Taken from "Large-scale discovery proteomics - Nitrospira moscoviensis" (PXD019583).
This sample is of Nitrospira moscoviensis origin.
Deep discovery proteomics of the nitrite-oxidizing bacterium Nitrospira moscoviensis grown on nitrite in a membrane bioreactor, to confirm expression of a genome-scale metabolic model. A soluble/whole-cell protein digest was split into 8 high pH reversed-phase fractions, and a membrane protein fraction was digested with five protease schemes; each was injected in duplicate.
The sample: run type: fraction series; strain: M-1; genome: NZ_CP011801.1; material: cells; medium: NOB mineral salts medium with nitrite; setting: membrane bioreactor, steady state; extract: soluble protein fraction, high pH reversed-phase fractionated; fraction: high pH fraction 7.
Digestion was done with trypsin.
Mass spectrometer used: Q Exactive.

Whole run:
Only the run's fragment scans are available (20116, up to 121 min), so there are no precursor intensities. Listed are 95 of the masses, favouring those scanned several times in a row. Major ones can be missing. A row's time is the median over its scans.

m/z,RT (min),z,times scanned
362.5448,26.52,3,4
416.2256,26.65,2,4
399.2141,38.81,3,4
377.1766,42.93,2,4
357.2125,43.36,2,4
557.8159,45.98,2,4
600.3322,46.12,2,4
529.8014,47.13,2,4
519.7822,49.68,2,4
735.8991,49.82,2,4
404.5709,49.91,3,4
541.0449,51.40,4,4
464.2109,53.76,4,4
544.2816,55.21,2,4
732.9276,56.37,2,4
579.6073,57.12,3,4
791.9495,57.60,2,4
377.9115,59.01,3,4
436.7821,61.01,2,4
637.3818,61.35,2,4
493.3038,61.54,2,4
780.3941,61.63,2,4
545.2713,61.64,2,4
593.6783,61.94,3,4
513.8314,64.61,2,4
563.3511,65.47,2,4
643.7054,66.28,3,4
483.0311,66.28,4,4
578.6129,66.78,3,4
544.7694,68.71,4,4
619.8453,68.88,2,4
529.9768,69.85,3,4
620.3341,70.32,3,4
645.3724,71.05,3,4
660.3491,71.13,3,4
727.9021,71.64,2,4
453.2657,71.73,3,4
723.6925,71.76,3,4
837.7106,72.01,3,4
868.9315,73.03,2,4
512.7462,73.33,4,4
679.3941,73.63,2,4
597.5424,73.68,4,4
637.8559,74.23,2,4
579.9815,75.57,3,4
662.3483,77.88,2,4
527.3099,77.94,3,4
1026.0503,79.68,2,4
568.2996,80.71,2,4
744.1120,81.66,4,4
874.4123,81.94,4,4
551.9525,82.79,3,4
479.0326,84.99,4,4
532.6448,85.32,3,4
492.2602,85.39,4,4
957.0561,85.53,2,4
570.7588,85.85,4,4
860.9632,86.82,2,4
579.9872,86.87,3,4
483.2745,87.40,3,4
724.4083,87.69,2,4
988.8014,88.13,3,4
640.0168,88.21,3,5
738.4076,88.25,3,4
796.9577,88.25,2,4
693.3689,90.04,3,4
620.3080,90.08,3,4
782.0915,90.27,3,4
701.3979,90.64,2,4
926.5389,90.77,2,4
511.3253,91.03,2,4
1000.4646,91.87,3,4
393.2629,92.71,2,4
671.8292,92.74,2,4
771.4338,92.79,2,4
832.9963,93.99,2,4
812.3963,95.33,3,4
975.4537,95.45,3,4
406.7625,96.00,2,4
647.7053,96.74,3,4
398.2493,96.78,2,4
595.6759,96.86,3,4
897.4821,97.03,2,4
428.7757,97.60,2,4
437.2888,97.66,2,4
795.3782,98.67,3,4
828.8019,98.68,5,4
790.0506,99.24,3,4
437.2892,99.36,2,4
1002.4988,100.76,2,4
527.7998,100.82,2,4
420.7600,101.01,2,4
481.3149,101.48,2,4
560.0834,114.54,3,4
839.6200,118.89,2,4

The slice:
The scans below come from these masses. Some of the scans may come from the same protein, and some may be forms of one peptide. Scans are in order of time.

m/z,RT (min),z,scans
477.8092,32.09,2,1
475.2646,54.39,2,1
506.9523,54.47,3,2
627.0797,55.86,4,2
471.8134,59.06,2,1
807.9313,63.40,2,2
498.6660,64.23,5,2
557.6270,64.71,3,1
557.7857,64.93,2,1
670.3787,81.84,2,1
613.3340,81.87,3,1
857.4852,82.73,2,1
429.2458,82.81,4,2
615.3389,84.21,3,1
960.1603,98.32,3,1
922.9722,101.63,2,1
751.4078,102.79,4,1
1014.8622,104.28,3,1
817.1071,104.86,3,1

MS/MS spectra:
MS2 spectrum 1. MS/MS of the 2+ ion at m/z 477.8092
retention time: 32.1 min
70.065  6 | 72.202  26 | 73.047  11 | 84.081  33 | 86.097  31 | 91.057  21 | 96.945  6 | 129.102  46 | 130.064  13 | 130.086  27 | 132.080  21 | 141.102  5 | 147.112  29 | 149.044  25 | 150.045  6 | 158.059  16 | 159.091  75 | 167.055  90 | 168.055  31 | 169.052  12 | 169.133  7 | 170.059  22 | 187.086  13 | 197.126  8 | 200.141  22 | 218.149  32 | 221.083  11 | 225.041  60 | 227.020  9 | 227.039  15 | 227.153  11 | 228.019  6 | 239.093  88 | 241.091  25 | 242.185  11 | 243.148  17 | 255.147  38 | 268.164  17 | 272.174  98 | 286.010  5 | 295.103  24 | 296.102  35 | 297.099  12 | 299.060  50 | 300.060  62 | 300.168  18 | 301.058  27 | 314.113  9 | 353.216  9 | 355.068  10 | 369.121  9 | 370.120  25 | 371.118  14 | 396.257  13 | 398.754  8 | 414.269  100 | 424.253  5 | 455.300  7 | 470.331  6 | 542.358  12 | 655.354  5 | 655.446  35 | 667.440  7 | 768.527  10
Possible peptides:
- WILKPVAK	secure
From: Putative VacJ-like lipoprotein (NITMOv2_4549, A0A0K2GJ00)
Fragment matches: 70.065 [Imm-P], 84.081 [Imm-K-NH3], 86.097 [Imm-L/I], 129.102 [y1-H2O], 130.086 [y1-NH3], 147.112 [y1], 159.091 [Imm-W], 218.149 [y2], 268.164 [internal PVA], 272.174 [a2], 300.168 [b2], 396.257 [y4-H2O], 414.269 [y4], 542.358 [y5], 655.446 [y6], 768.527 [y7]

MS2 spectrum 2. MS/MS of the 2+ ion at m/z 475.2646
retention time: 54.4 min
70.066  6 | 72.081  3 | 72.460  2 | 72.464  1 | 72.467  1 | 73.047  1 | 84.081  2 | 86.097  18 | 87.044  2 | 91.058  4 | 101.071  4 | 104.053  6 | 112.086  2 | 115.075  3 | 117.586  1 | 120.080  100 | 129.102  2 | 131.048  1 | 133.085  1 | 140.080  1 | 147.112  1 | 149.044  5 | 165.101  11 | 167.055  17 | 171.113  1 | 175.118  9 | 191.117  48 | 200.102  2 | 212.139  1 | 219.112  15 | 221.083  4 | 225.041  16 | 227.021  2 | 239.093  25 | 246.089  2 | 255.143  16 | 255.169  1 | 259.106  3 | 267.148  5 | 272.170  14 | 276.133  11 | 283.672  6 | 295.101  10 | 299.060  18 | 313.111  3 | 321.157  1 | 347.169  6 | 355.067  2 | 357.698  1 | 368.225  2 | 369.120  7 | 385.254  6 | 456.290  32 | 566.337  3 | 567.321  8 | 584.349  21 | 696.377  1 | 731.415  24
Possible peptides:
- AFFQALPR	secure
From: SCP2 domain-containing protein (NITMOv2_0591, A0A0K2G8V3)
Fragment matches: 70.066 [Imm-P], 86.097 [Imm-L/I], 101.071 [Imm-Q], 112.086 [Imm-R-NH3], 120.080 [Imm-F], 175.118 [y1], 191.117 [a2], 200.102 [internal QA], 219.112 [b2], 255.143 [y2-NH3], 272.170 [y2], 276.133 [internal FQ], 347.169 [internal FQA], 357.698 [y6-NH3²⁺], 368.225 [y3-NH3], 385.254 [y3], 456.290 [y4], 567.321 [y5-NH3], 584.349 [y5], 731.415 [y6]

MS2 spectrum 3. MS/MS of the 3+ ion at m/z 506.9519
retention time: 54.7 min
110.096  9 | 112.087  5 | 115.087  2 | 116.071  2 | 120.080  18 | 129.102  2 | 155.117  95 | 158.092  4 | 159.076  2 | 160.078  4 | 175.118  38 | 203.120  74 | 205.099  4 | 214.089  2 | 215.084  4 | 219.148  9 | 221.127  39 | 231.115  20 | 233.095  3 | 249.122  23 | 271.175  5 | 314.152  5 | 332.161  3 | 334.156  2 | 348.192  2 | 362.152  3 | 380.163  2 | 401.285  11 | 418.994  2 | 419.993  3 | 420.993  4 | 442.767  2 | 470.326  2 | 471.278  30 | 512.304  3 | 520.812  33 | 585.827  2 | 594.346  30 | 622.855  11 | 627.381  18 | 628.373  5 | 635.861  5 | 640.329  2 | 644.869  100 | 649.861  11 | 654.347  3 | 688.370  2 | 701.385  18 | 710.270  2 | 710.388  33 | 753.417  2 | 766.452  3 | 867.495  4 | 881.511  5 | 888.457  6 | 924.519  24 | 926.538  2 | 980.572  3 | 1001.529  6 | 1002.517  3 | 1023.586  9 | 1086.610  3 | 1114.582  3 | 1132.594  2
Possible peptides:
- VMTFVGTRPEIIR	secure
From: UDP-N-acetylglucosamine 2-epimerase (NITMOv2_3487, A0A0K2GG94)
Fragment matches: 112.087 [Imm-R-NH3], 120.080 [Imm-F], 158.092 [y1-NH3], 159.076 [internal GT], 175.118 [y1], 203.120 [a2], 205.099 [internal MT-CO], 215.084 [internal MT-H2O], 221.127 [internal TF-CO], 231.115 [b2], 233.095 [internal MT], 249.122 [internal TF], 271.175 [y2-NH3], 314.152 [b3-H2O], 332.161 [b3], 348.192 [internal TFV], 362.152 [internal MTF-H2O], 380.163 [internal MTF], 401.285 [y3], 442.767 [y7²⁺], 471.278 [y8²⁺], 520.812 [y9²⁺], 585.827 [y10-NH3²⁺], 594.346 [y10²⁺], 627.381 [y5], 635.861 [y11-H2O²⁺], 644.869 [y11²⁺], 701.385 [y12-H2O²⁺], 710.388 [y12²⁺], 766.452 [y6-NH3], 867.495 [y7-NH3], 924.519 [y8-NH3], 1023.586 [y9-NH3]

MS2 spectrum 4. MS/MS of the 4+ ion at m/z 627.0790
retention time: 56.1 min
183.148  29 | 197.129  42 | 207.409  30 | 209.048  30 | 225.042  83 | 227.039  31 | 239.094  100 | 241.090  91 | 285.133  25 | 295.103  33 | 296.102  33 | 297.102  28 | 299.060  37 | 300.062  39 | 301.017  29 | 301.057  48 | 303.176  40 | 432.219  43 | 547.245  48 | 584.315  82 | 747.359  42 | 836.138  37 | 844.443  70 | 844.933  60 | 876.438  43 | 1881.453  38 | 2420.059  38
Possible peptides:
- LKLDFHPHRPLLSGM(ox)SLDEQR	probable
From: Uncharacterized protein (NITMOv2_3355, A0A0K2GGJ7)
Fragment matches: 303.176 [y2], 432.219 [y3], 547.245 [y4], 747.359 [y6], 844.443 [y15-CH4SO²⁺], 876.438 [y15²⁺]

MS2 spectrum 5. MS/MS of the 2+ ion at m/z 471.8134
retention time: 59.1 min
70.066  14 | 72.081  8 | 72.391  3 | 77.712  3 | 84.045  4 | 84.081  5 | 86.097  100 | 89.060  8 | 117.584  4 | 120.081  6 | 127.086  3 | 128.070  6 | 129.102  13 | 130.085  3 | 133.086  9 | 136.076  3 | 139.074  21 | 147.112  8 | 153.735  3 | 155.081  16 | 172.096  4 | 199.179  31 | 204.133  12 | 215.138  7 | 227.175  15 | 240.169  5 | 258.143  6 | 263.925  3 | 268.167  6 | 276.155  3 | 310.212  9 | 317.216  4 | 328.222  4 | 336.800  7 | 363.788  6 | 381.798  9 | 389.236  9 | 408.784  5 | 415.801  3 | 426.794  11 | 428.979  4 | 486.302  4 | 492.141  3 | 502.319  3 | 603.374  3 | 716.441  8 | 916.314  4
Possible peptides:
- ILLTIIEK	secure
From: Holliday junction branch migration complex subunit RuvB (ruvB, A0A0K2G7E4)
Fragment matches: 84.045 [Imm-E-H2O], 84.081 [Imm-K-NH3], 86.097 [Imm-L/I], 129.102 [y1-H2O], 130.085 [y1-NH3], 147.112 [y1], 199.179 [a2], 215.138 [internal LT], 227.175 [b2], 258.143 [y2-H2O], 276.155 [y2], 310.212 [internal LLT-H2O], 328.222 [internal LLT], 389.236 [y3], 502.319 [y4], 603.374 [y5], 716.441 [y6]

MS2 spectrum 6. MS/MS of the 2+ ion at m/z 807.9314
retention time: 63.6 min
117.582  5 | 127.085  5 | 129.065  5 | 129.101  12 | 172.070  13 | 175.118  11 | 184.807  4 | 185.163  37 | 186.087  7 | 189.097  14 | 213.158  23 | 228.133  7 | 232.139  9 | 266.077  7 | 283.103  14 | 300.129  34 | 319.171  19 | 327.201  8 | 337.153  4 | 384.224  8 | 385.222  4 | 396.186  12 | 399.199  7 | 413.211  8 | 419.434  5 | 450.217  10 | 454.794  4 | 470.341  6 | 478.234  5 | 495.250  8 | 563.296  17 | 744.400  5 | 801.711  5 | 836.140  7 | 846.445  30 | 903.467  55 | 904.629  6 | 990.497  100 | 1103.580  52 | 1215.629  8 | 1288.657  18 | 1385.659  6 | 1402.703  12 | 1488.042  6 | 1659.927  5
Possible peptides:
- VLNGQLSGPSVLMSGR	secure
From: SCP2 domain-containing protein (NITMOv2_0591, A0A0K2G8V3)
Fragment matches: 172.070 [internal NG], 175.118 [y1], 185.163 [a2], 186.087 [internal GQ], 213.158 [b2], 228.133 [internal LN], 232.139 [y2], 300.129 [internal NGQ], 319.171 [y3], 327.201 [b3], 384.224 [b4], 413.211 [internal LNGQ], 495.250 [b5-NH3], 563.296 [y5], 846.445 [y8], 903.467 [y9], 990.497 [y10], 1103.580 [y11], 1288.657 [y13], 1402.703 [y14]

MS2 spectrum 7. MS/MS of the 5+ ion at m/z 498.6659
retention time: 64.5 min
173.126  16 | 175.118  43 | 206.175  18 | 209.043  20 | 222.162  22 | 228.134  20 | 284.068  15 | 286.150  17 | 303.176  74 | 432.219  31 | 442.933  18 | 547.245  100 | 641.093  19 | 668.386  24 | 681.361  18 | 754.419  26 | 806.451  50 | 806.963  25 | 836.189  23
Compared with scan 4, this peptide measures about 15.99 Da lighter. Recurring here: that scan's y2, y3 and y4.
Possible peptides:
- LKLDFHPHRPLLSGMSLDEQR	probable
From: Uncharacterized protein (NITMOv2_3355, A0A0K2GGJ7)
Fragment matches: 175.118 [y1], 286.150 [y2-NH3], 303.176 [y2], 432.219 [y3], 547.245 [y4], 754.419 [b6], 806.451 [b14²⁺]

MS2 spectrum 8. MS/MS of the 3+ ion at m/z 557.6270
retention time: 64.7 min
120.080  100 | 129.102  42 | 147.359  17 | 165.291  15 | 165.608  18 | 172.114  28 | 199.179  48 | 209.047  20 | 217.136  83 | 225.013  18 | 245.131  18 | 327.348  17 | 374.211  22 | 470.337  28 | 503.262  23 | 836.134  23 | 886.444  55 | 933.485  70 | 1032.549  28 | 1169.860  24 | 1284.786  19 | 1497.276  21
Possible peptides:
- MIAVSHVSMVLEAAGR	probable
From: Putative transporter subunit: ATP-binding component of ABC superfamily (ybbA, A0A0K2G6Z6)
Fragment matches: 217.136 [a2], 245.131 [b2], 374.211 [y4], 503.262 [y5], 933.485 [y9], 1032.549 [y10]

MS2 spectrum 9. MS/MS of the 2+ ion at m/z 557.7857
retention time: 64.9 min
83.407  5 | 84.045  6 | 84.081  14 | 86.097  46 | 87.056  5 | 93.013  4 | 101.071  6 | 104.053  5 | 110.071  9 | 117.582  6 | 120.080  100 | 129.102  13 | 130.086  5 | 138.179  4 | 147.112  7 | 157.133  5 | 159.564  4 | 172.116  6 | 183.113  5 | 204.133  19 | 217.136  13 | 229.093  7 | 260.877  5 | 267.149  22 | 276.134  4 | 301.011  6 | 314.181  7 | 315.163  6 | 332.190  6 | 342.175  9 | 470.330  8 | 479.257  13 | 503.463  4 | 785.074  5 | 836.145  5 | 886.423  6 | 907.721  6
Possible peptides:
- FFNNIFQGK	secure
From: Putative VacJ-like lipoprotein (NITMOv2_4549, A0A0K2GJ00)
Fragment matches: 84.045 [Imm-Q-NH3], 84.081 [Imm-K-NH3], 86.097 [Imm-L/I], 87.056 [Imm-N], 101.071 [Imm-Q], 120.080 [Imm-F], 129.102 [y1-H2O], 130.086 [y1-NH3], 147.112 [y1], 204.133 [y2], 229.093 [internal NN], 267.149 [a2], 276.134 [internal FQ], 314.181 [y3-H2O], 315.163 [y3-NH3], 332.190 [y3], 342.175 [internal NNI], 479.257 [y4]

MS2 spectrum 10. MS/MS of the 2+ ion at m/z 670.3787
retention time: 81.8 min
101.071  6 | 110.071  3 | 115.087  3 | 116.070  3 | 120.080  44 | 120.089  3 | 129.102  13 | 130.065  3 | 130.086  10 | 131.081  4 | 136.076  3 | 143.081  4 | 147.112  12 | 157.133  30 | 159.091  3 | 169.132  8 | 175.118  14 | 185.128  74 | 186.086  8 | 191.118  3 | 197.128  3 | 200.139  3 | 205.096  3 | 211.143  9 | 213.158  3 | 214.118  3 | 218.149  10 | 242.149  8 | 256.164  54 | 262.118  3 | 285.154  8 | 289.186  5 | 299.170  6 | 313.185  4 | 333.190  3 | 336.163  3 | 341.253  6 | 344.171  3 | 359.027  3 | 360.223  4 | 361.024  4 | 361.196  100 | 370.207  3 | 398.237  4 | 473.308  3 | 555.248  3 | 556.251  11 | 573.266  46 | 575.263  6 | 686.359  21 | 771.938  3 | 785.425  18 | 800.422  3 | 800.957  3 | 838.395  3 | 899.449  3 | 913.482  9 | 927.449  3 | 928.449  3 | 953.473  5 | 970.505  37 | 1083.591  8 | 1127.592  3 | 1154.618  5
Possible peptides:
- LAALGQVLPDWR with an M+1 precursor	secure
From: dTDP-4-dehydrorhamnose reductase (rfbD, A0A0K2GG00)
Fragment matches: 101.071 [Imm-Q], 115.087 [internal AA-CO], 143.081 [internal AA], 157.133 [a2], 159.091 [Imm-W], 175.118 [y1], 185.128 [b2], 186.086 [internal GQ], 211.143 [internal LP], 213.158 [internal VL], 242.149 [internal ALG], 256.164 [b3], 285.154 [internal GQV], 299.170 [internal LGQ], 313.185 [internal AALG], 344.171 [y2-NH3], 361.196 [y2], 370.207 [internal ALGQ], 398.237 [internal LGQV], 556.251 [y4-NH3], 686.359 [y5], 785.425 [y6], 913.482 [y7], 953.473 [y8-NH3], 970.505 [y8], 1083.591 [y9], 1154.618 [y10]

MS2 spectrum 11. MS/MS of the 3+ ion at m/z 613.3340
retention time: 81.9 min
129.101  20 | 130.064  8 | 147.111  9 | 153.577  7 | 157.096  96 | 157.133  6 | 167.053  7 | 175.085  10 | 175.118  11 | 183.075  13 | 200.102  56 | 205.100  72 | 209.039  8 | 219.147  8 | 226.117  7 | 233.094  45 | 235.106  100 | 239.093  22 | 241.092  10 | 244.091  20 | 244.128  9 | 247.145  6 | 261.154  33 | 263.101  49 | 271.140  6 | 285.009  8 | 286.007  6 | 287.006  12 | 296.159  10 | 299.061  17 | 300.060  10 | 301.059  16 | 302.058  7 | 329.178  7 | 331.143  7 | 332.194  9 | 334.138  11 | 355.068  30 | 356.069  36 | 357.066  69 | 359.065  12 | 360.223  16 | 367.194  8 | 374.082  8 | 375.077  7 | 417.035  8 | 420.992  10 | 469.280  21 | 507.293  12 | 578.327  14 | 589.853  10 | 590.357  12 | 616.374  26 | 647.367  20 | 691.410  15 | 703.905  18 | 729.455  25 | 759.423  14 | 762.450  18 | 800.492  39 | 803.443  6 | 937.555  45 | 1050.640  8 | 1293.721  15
Possible peptides:
- TMAQLN(deam)GAIHALGLTLGR	secure
From: Putative Aldo-keto reductase (NITMOv2_2276, A0A0K2GDJ8)
Fragment matches: 175.118 [y1], 205.100 [a2], 233.094 [b2], 244.091 [internal N(deam)GA], 331.143 [internal MAQ], 469.280 [y9²⁺], 589.853 [y12²⁺], 590.357 [y12²⁺ isotope], 616.374 [y6], 647.367 [y13²⁺], 703.905 [y14²⁺], 729.455 [y7], 759.423 [y15-NH3²⁺], 800.492 [y8], 803.443 [y16²⁺], 937.555 [y9], 1050.640 [y10], 1293.721 [y13]

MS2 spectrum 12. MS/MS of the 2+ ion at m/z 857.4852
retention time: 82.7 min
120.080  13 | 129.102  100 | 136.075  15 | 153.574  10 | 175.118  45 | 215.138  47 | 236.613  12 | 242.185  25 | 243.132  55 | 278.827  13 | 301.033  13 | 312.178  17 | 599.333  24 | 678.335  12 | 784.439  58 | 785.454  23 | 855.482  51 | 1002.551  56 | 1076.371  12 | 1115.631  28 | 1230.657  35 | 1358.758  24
Possible peptides:
- ELLKDLFAPVLYHR	secure
From: Putative Carboxymethylenebutenolidase (NITMOv2_2241, A0A0K2GDG4)
Fragment matches: 120.080 [Imm-F], 136.075 [Imm-Y], 175.118 [y1], 215.138 [a2], 242.185 [internal LK], 243.132 [b2], 312.178 [y2], 599.333 [b5], 784.439 [y6], 855.482 [y7], 1002.551 [y8], 1115.631 [y9], 1230.657 [y10], 1358.758 [y11]

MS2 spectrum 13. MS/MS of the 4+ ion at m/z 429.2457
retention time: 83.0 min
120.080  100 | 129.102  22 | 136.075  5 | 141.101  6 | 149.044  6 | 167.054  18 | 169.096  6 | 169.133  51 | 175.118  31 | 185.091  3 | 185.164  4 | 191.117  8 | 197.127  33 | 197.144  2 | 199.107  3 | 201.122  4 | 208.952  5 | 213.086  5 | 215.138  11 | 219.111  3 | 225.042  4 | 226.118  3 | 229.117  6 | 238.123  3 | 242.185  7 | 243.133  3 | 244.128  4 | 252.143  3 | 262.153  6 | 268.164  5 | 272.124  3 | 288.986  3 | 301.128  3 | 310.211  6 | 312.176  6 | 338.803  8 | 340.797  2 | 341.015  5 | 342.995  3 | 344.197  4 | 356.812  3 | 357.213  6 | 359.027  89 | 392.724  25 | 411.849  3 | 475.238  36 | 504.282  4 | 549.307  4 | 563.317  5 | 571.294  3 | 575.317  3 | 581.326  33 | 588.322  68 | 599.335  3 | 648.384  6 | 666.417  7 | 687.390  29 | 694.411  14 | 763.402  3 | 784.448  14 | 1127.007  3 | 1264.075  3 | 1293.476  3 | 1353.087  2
The same neutral mass as scan 12, at another charge and at about the same time. Recurring here: that scan's b2, b5, y1, y2 and y6.
Possible peptides:
- ELLKDLFAPVLYHR	secure
From: Putative Carboxymethylenebutenolidase (NITMOv2_2241, A0A0K2GDG4)
Fragment matches: 120.080 [Imm-F], 136.075 [Imm-Y], 141.101 [internal AP-CO], 169.096 [internal AP], 169.133 [internal PV-CO], 175.118 [y1], 191.117 [internal FA-CO], 197.127 [internal PV], 201.122 [internal DL-CO], 215.138 [a2], 219.111 [internal FA], 229.117 [internal DL], 238.123 [y3²⁺], 242.185 [internal LK], 243.133 [b2], 244.128 [internal KD], 262.153 [y6³⁺], 268.164 [internal APV], 301.128 [internal YH], 310.211 [internal PVL], 312.176 [y2], 344.197 [y5²⁺], 357.213 [internal LKD], 392.724 [y6²⁺], 475.238 [y3], 504.282 [internal KDLF], 571.294 [y4-NH3], 581.326 [b5-H2O], 588.322 [y4], 599.335 [b5], 687.390 [y5], 694.411 [b6-H2O], 784.448 [y6]

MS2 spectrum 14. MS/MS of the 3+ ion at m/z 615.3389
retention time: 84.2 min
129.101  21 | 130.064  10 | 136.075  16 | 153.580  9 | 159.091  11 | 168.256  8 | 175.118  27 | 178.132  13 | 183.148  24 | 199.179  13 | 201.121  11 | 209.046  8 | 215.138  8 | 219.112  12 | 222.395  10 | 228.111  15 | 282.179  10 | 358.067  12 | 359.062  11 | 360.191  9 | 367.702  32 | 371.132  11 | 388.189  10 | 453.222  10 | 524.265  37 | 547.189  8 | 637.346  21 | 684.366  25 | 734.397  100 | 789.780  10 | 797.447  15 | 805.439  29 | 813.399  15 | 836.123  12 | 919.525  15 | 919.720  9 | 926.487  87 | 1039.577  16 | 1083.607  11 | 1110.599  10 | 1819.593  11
Possible peptides:
- LIERGDIEIAPLAFMR	secure
From: PhoH-like protein (ybeZ, A0A0K2GJL4)
Fragment matches: 153.580 [y2²⁺], 175.118 [y1], 199.179 [a2], 219.112 [internal AF], 282.179 [internal IAP], 367.702 [y6²⁺], 453.222 [y3], 524.265 [y4], 637.346 [y5], 684.366 [b6], 734.397 [y6], 797.447 [b7], 805.439 [y7], 926.487 [b8], 1039.577 [b9], 1110.599 [b10]

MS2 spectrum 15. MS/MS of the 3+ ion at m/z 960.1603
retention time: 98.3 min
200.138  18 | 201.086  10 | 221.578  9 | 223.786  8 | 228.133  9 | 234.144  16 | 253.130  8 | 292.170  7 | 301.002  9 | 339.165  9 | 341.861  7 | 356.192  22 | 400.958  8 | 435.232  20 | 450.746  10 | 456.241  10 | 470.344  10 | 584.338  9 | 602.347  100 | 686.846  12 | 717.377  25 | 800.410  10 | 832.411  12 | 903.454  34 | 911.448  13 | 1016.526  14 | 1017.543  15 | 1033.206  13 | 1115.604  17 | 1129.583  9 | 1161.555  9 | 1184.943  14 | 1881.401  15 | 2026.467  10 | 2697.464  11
Possible peptides:
- NLQFSPIKEGEEQYVVLWDPTGLSK with an M+1 precursor	probable
From: AmmeMemoRadiSam system protein B (NITMOv2_3296, A0A0K2GFQ7)
Fragment matches: 200.138 [a2], 228.133 [b2], 234.144 [y2], 339.165 [b3-NH3], 356.192 [b3], 456.241 [internal PTGLS], 584.338 [y6-H2O], 602.347 [y6], 686.846 [b12²⁺], 717.377 [y7], 903.454 [y8], 1016.526 [y9], 1115.604 [y10]

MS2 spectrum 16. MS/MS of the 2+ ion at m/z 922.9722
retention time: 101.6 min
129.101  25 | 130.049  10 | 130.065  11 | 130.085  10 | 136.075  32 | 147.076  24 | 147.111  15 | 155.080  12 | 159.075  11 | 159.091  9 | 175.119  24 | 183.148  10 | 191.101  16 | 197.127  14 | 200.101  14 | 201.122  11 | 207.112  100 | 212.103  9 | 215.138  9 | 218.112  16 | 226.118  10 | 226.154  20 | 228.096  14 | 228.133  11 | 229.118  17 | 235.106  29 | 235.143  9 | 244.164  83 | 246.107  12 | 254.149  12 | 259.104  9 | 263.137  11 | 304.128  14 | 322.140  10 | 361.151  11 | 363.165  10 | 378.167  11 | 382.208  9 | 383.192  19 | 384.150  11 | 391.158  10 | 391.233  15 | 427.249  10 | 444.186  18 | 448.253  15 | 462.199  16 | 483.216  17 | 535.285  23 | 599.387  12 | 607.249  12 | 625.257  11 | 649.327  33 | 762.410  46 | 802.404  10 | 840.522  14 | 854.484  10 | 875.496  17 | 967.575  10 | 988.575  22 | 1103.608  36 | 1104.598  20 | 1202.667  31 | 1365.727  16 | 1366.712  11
Possible peptides:
- SFSGTYVDLILNSGFPK	secure
From: Uncharacterized protein (NITMOv2_3355, A0A0K2GGJ7)
Fragment matches: 129.101 [y1-H2O], 130.085 [y1-NH3], 136.075 [Imm-Y], 147.111 [y1], 159.075 [internal GT], 201.122 [internal DL-CO], 207.112 [a2], 226.154 [y2-H2O], 228.096 [internal SGT-H2O], 228.133 [internal LN], 229.118 [internal DL], 235.106 [b2], 235.143 [internal YV-CO], 244.164 [y2], 246.107 [internal SGT], 259.104 [internal NSG], 263.137 [internal YV], 304.128 [b3-H2O], 322.140 [b3], 361.151 [b4-H2O], 378.167 [internal YVD], 391.233 [y3], 448.253 [y4], 462.199 [b5-H2O], 535.285 [y5], 625.257 [b6-H2O], 649.327 [y6], 762.410 [y7], 875.496 [y8], 988.575 [y9], 1103.608 [y10], 1202.667 [y11], 1365.727 [y12]

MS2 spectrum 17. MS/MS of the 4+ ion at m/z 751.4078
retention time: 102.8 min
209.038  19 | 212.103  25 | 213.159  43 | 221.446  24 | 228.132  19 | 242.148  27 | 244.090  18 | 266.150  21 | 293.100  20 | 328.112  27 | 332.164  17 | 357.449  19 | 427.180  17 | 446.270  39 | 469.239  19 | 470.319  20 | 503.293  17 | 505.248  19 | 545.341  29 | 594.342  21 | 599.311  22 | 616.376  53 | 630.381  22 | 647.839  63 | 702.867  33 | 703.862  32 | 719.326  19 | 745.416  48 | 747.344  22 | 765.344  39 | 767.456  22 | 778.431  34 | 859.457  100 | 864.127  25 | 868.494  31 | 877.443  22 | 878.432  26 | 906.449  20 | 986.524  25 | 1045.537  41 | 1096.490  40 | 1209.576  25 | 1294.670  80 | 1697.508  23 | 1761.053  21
Possible peptides:
- VLLELANLTNEGISLQPDDVTHALSALR	probable
From: PhoH-like protein (ybeZ, A0A0K2GJL4)
Fragment matches: 213.159 [b2], 328.112 [internal PDD], 427.180 [internal PDDV], 446.270 [y4], 599.311 [y11²⁺], 647.839 [y12²⁺], 702.867 [y13-H2O²⁺], 767.456 [y7], 859.457 [y16-H2O²⁺], 868.494 [y8], 1294.670 [y12]

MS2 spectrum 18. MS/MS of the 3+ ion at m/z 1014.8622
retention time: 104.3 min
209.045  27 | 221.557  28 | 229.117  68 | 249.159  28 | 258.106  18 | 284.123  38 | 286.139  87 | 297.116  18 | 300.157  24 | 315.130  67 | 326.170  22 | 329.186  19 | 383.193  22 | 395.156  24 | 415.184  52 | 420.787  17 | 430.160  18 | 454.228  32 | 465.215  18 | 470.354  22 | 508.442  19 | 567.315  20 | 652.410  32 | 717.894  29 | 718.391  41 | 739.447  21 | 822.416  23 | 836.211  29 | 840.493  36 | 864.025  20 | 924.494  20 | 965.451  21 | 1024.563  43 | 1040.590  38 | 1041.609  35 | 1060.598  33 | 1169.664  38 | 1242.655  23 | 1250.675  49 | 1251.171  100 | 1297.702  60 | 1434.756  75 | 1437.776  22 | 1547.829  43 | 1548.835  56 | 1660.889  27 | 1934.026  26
Possible peptides:
- DLGEQPADVALSWLLHQETVTSPIIGPR	probable
From: Putative Aldo-keto reductase (NITMOv2_2276, A0A0K2GDJ8)
Fragment matches: 229.117 [b2], 258.106 [internal EQ], 284.123 [internal PAD], 286.139 [b3], 297.116 [internal GEQ-H2O], 315.130 [internal GEQ], 383.193 [internal PADV], 415.184 [b4], 454.228 [internal PADVA], 567.315 [internal PADVAL], 652.410 [y6], 717.894 [y13²⁺], 718.391 [y13²⁺ isotope], 739.447 [y7], 840.493 [y8], 1040.590 [y10], 1169.664 [y11], 1250.675 [y23²⁺], 1251.171 [y23²⁺ isotope], 1297.702 [y12], 1434.756 [y13], 1547.829 [y14], 1548.835 [y14 isotope], 1934.026 [y17]

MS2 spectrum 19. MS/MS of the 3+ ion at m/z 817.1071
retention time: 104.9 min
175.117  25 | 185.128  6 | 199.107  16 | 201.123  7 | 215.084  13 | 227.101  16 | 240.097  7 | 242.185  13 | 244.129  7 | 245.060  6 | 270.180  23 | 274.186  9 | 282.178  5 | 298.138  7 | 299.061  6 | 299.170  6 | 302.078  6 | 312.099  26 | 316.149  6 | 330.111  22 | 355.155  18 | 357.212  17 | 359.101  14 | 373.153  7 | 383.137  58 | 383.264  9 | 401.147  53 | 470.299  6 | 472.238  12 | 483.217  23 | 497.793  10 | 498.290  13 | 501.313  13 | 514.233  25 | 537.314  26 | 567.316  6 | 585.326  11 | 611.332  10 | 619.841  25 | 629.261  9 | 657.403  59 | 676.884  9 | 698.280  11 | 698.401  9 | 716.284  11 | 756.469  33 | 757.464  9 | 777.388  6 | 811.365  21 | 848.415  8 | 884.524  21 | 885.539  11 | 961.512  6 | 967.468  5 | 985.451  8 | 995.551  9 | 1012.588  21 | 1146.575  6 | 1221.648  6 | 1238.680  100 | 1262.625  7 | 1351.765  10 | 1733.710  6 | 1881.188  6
Possible peptides: none found

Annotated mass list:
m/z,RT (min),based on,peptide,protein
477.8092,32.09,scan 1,WILKPVAK,Putative VacJ-like lipoprotein (A0A0K2GJ00)
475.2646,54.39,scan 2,AFFQALPR,SCP2 domain-containing protein (A0A0K2G8V3)
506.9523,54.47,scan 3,VMTFVGTRPEIIR,UDP-N-acetylglucosamine 2-epimerase (A0A0K2GG94)
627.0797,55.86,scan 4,LKLDFHPHRPLLSGM(ox)SLDEQR,Uncharacterized protein (A0A0K2GGJ7)
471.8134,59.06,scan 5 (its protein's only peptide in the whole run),ILLTIIEK,ruvB (rests on one peptide)
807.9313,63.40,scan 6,VLNGQLSGPSVLMSGR,SCP2 domain-containing protein (A0A0K2G8V3)
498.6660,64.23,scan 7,LKLDFHPHRPLLSGMSLDEQR,Uncharacterized protein (A0A0K2GGJ7)
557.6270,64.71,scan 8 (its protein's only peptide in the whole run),MIAVSHVSMVLEAAGR,ybbA (rests on one peptide)
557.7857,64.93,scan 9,FFNNIFQGK,Putative VacJ-like lipoprotein (A0A0K2GJ00)
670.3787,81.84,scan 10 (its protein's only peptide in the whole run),LAALGQVLPDWR with an M+1 precursor,rfbD (rests on one peptide)
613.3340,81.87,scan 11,TMAQLN(deam)GAIHALGLTLGR,Putative Aldo-keto reductase (A0A0K2GDJ8)
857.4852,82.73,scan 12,ELLKDLFAPVLYHR,Putative Carboxymethylenebutenolidase (A0A0K2GDG4)
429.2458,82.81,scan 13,ELLKDLFAPVLYHR,Putative Carboxymethylenebutenolidase (A0A0K2GDG4)
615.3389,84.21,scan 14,LIERGDIEIAPLAFMR,ybeZ
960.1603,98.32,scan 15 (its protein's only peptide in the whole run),NLQFSPIKEGEEQYVVLWDPTGLSK with an M+1 precursor,AmmeMemoRadiSam system protein B (A0A0K2GFQ7) (rests on one peptide)
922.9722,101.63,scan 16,SFSGTYVDLILNSGFPK,Uncharacterized protein (A0A0K2GGJ7)
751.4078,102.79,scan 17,VLLELANLTNEGISLQPDDVTHALSALR,ybeZ
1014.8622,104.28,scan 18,DLGEQPADVALSWLLHQETVTSPIIGPR,Putative Aldo-keto reductase (A0A0K2GDJ8)
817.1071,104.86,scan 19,unknown,-

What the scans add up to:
- Scans 1 and 9: 2 peptides of Putative VacJ-like lipoprotein (NITMOv2_4549, A0A0K2GJ00). These scans cover residues 103-110 and 137-145 of its 299 residues.
- Scans 2 and 6: 2 peptides of SCP2 domain-containing protein (NITMOv2_0591, A0A0K2G8V3). These scans cover residues 19-26 and 85-100 of its 121 residues.
- Scans 4, 7 and 16: 2 peptides of Uncharacterized protein (NITMOv2_3355, A0A0K2GGJ7). These scans cover residues 35-55 and 115-131 of its 230 residues.
- Scans 11 and 18: 2 peptides of Putative Aldo-keto reductase (NITMOv2_2276, A0A0K2GDJ8). These scans cover residues 244-289 of its 312 residues.
- Scans 14 and 17: 2 peptides of PhoH-like protein (ybeZ, A0A0K2GJL4). These scans cover residues 63-90 and 211-226 of its 359 residues.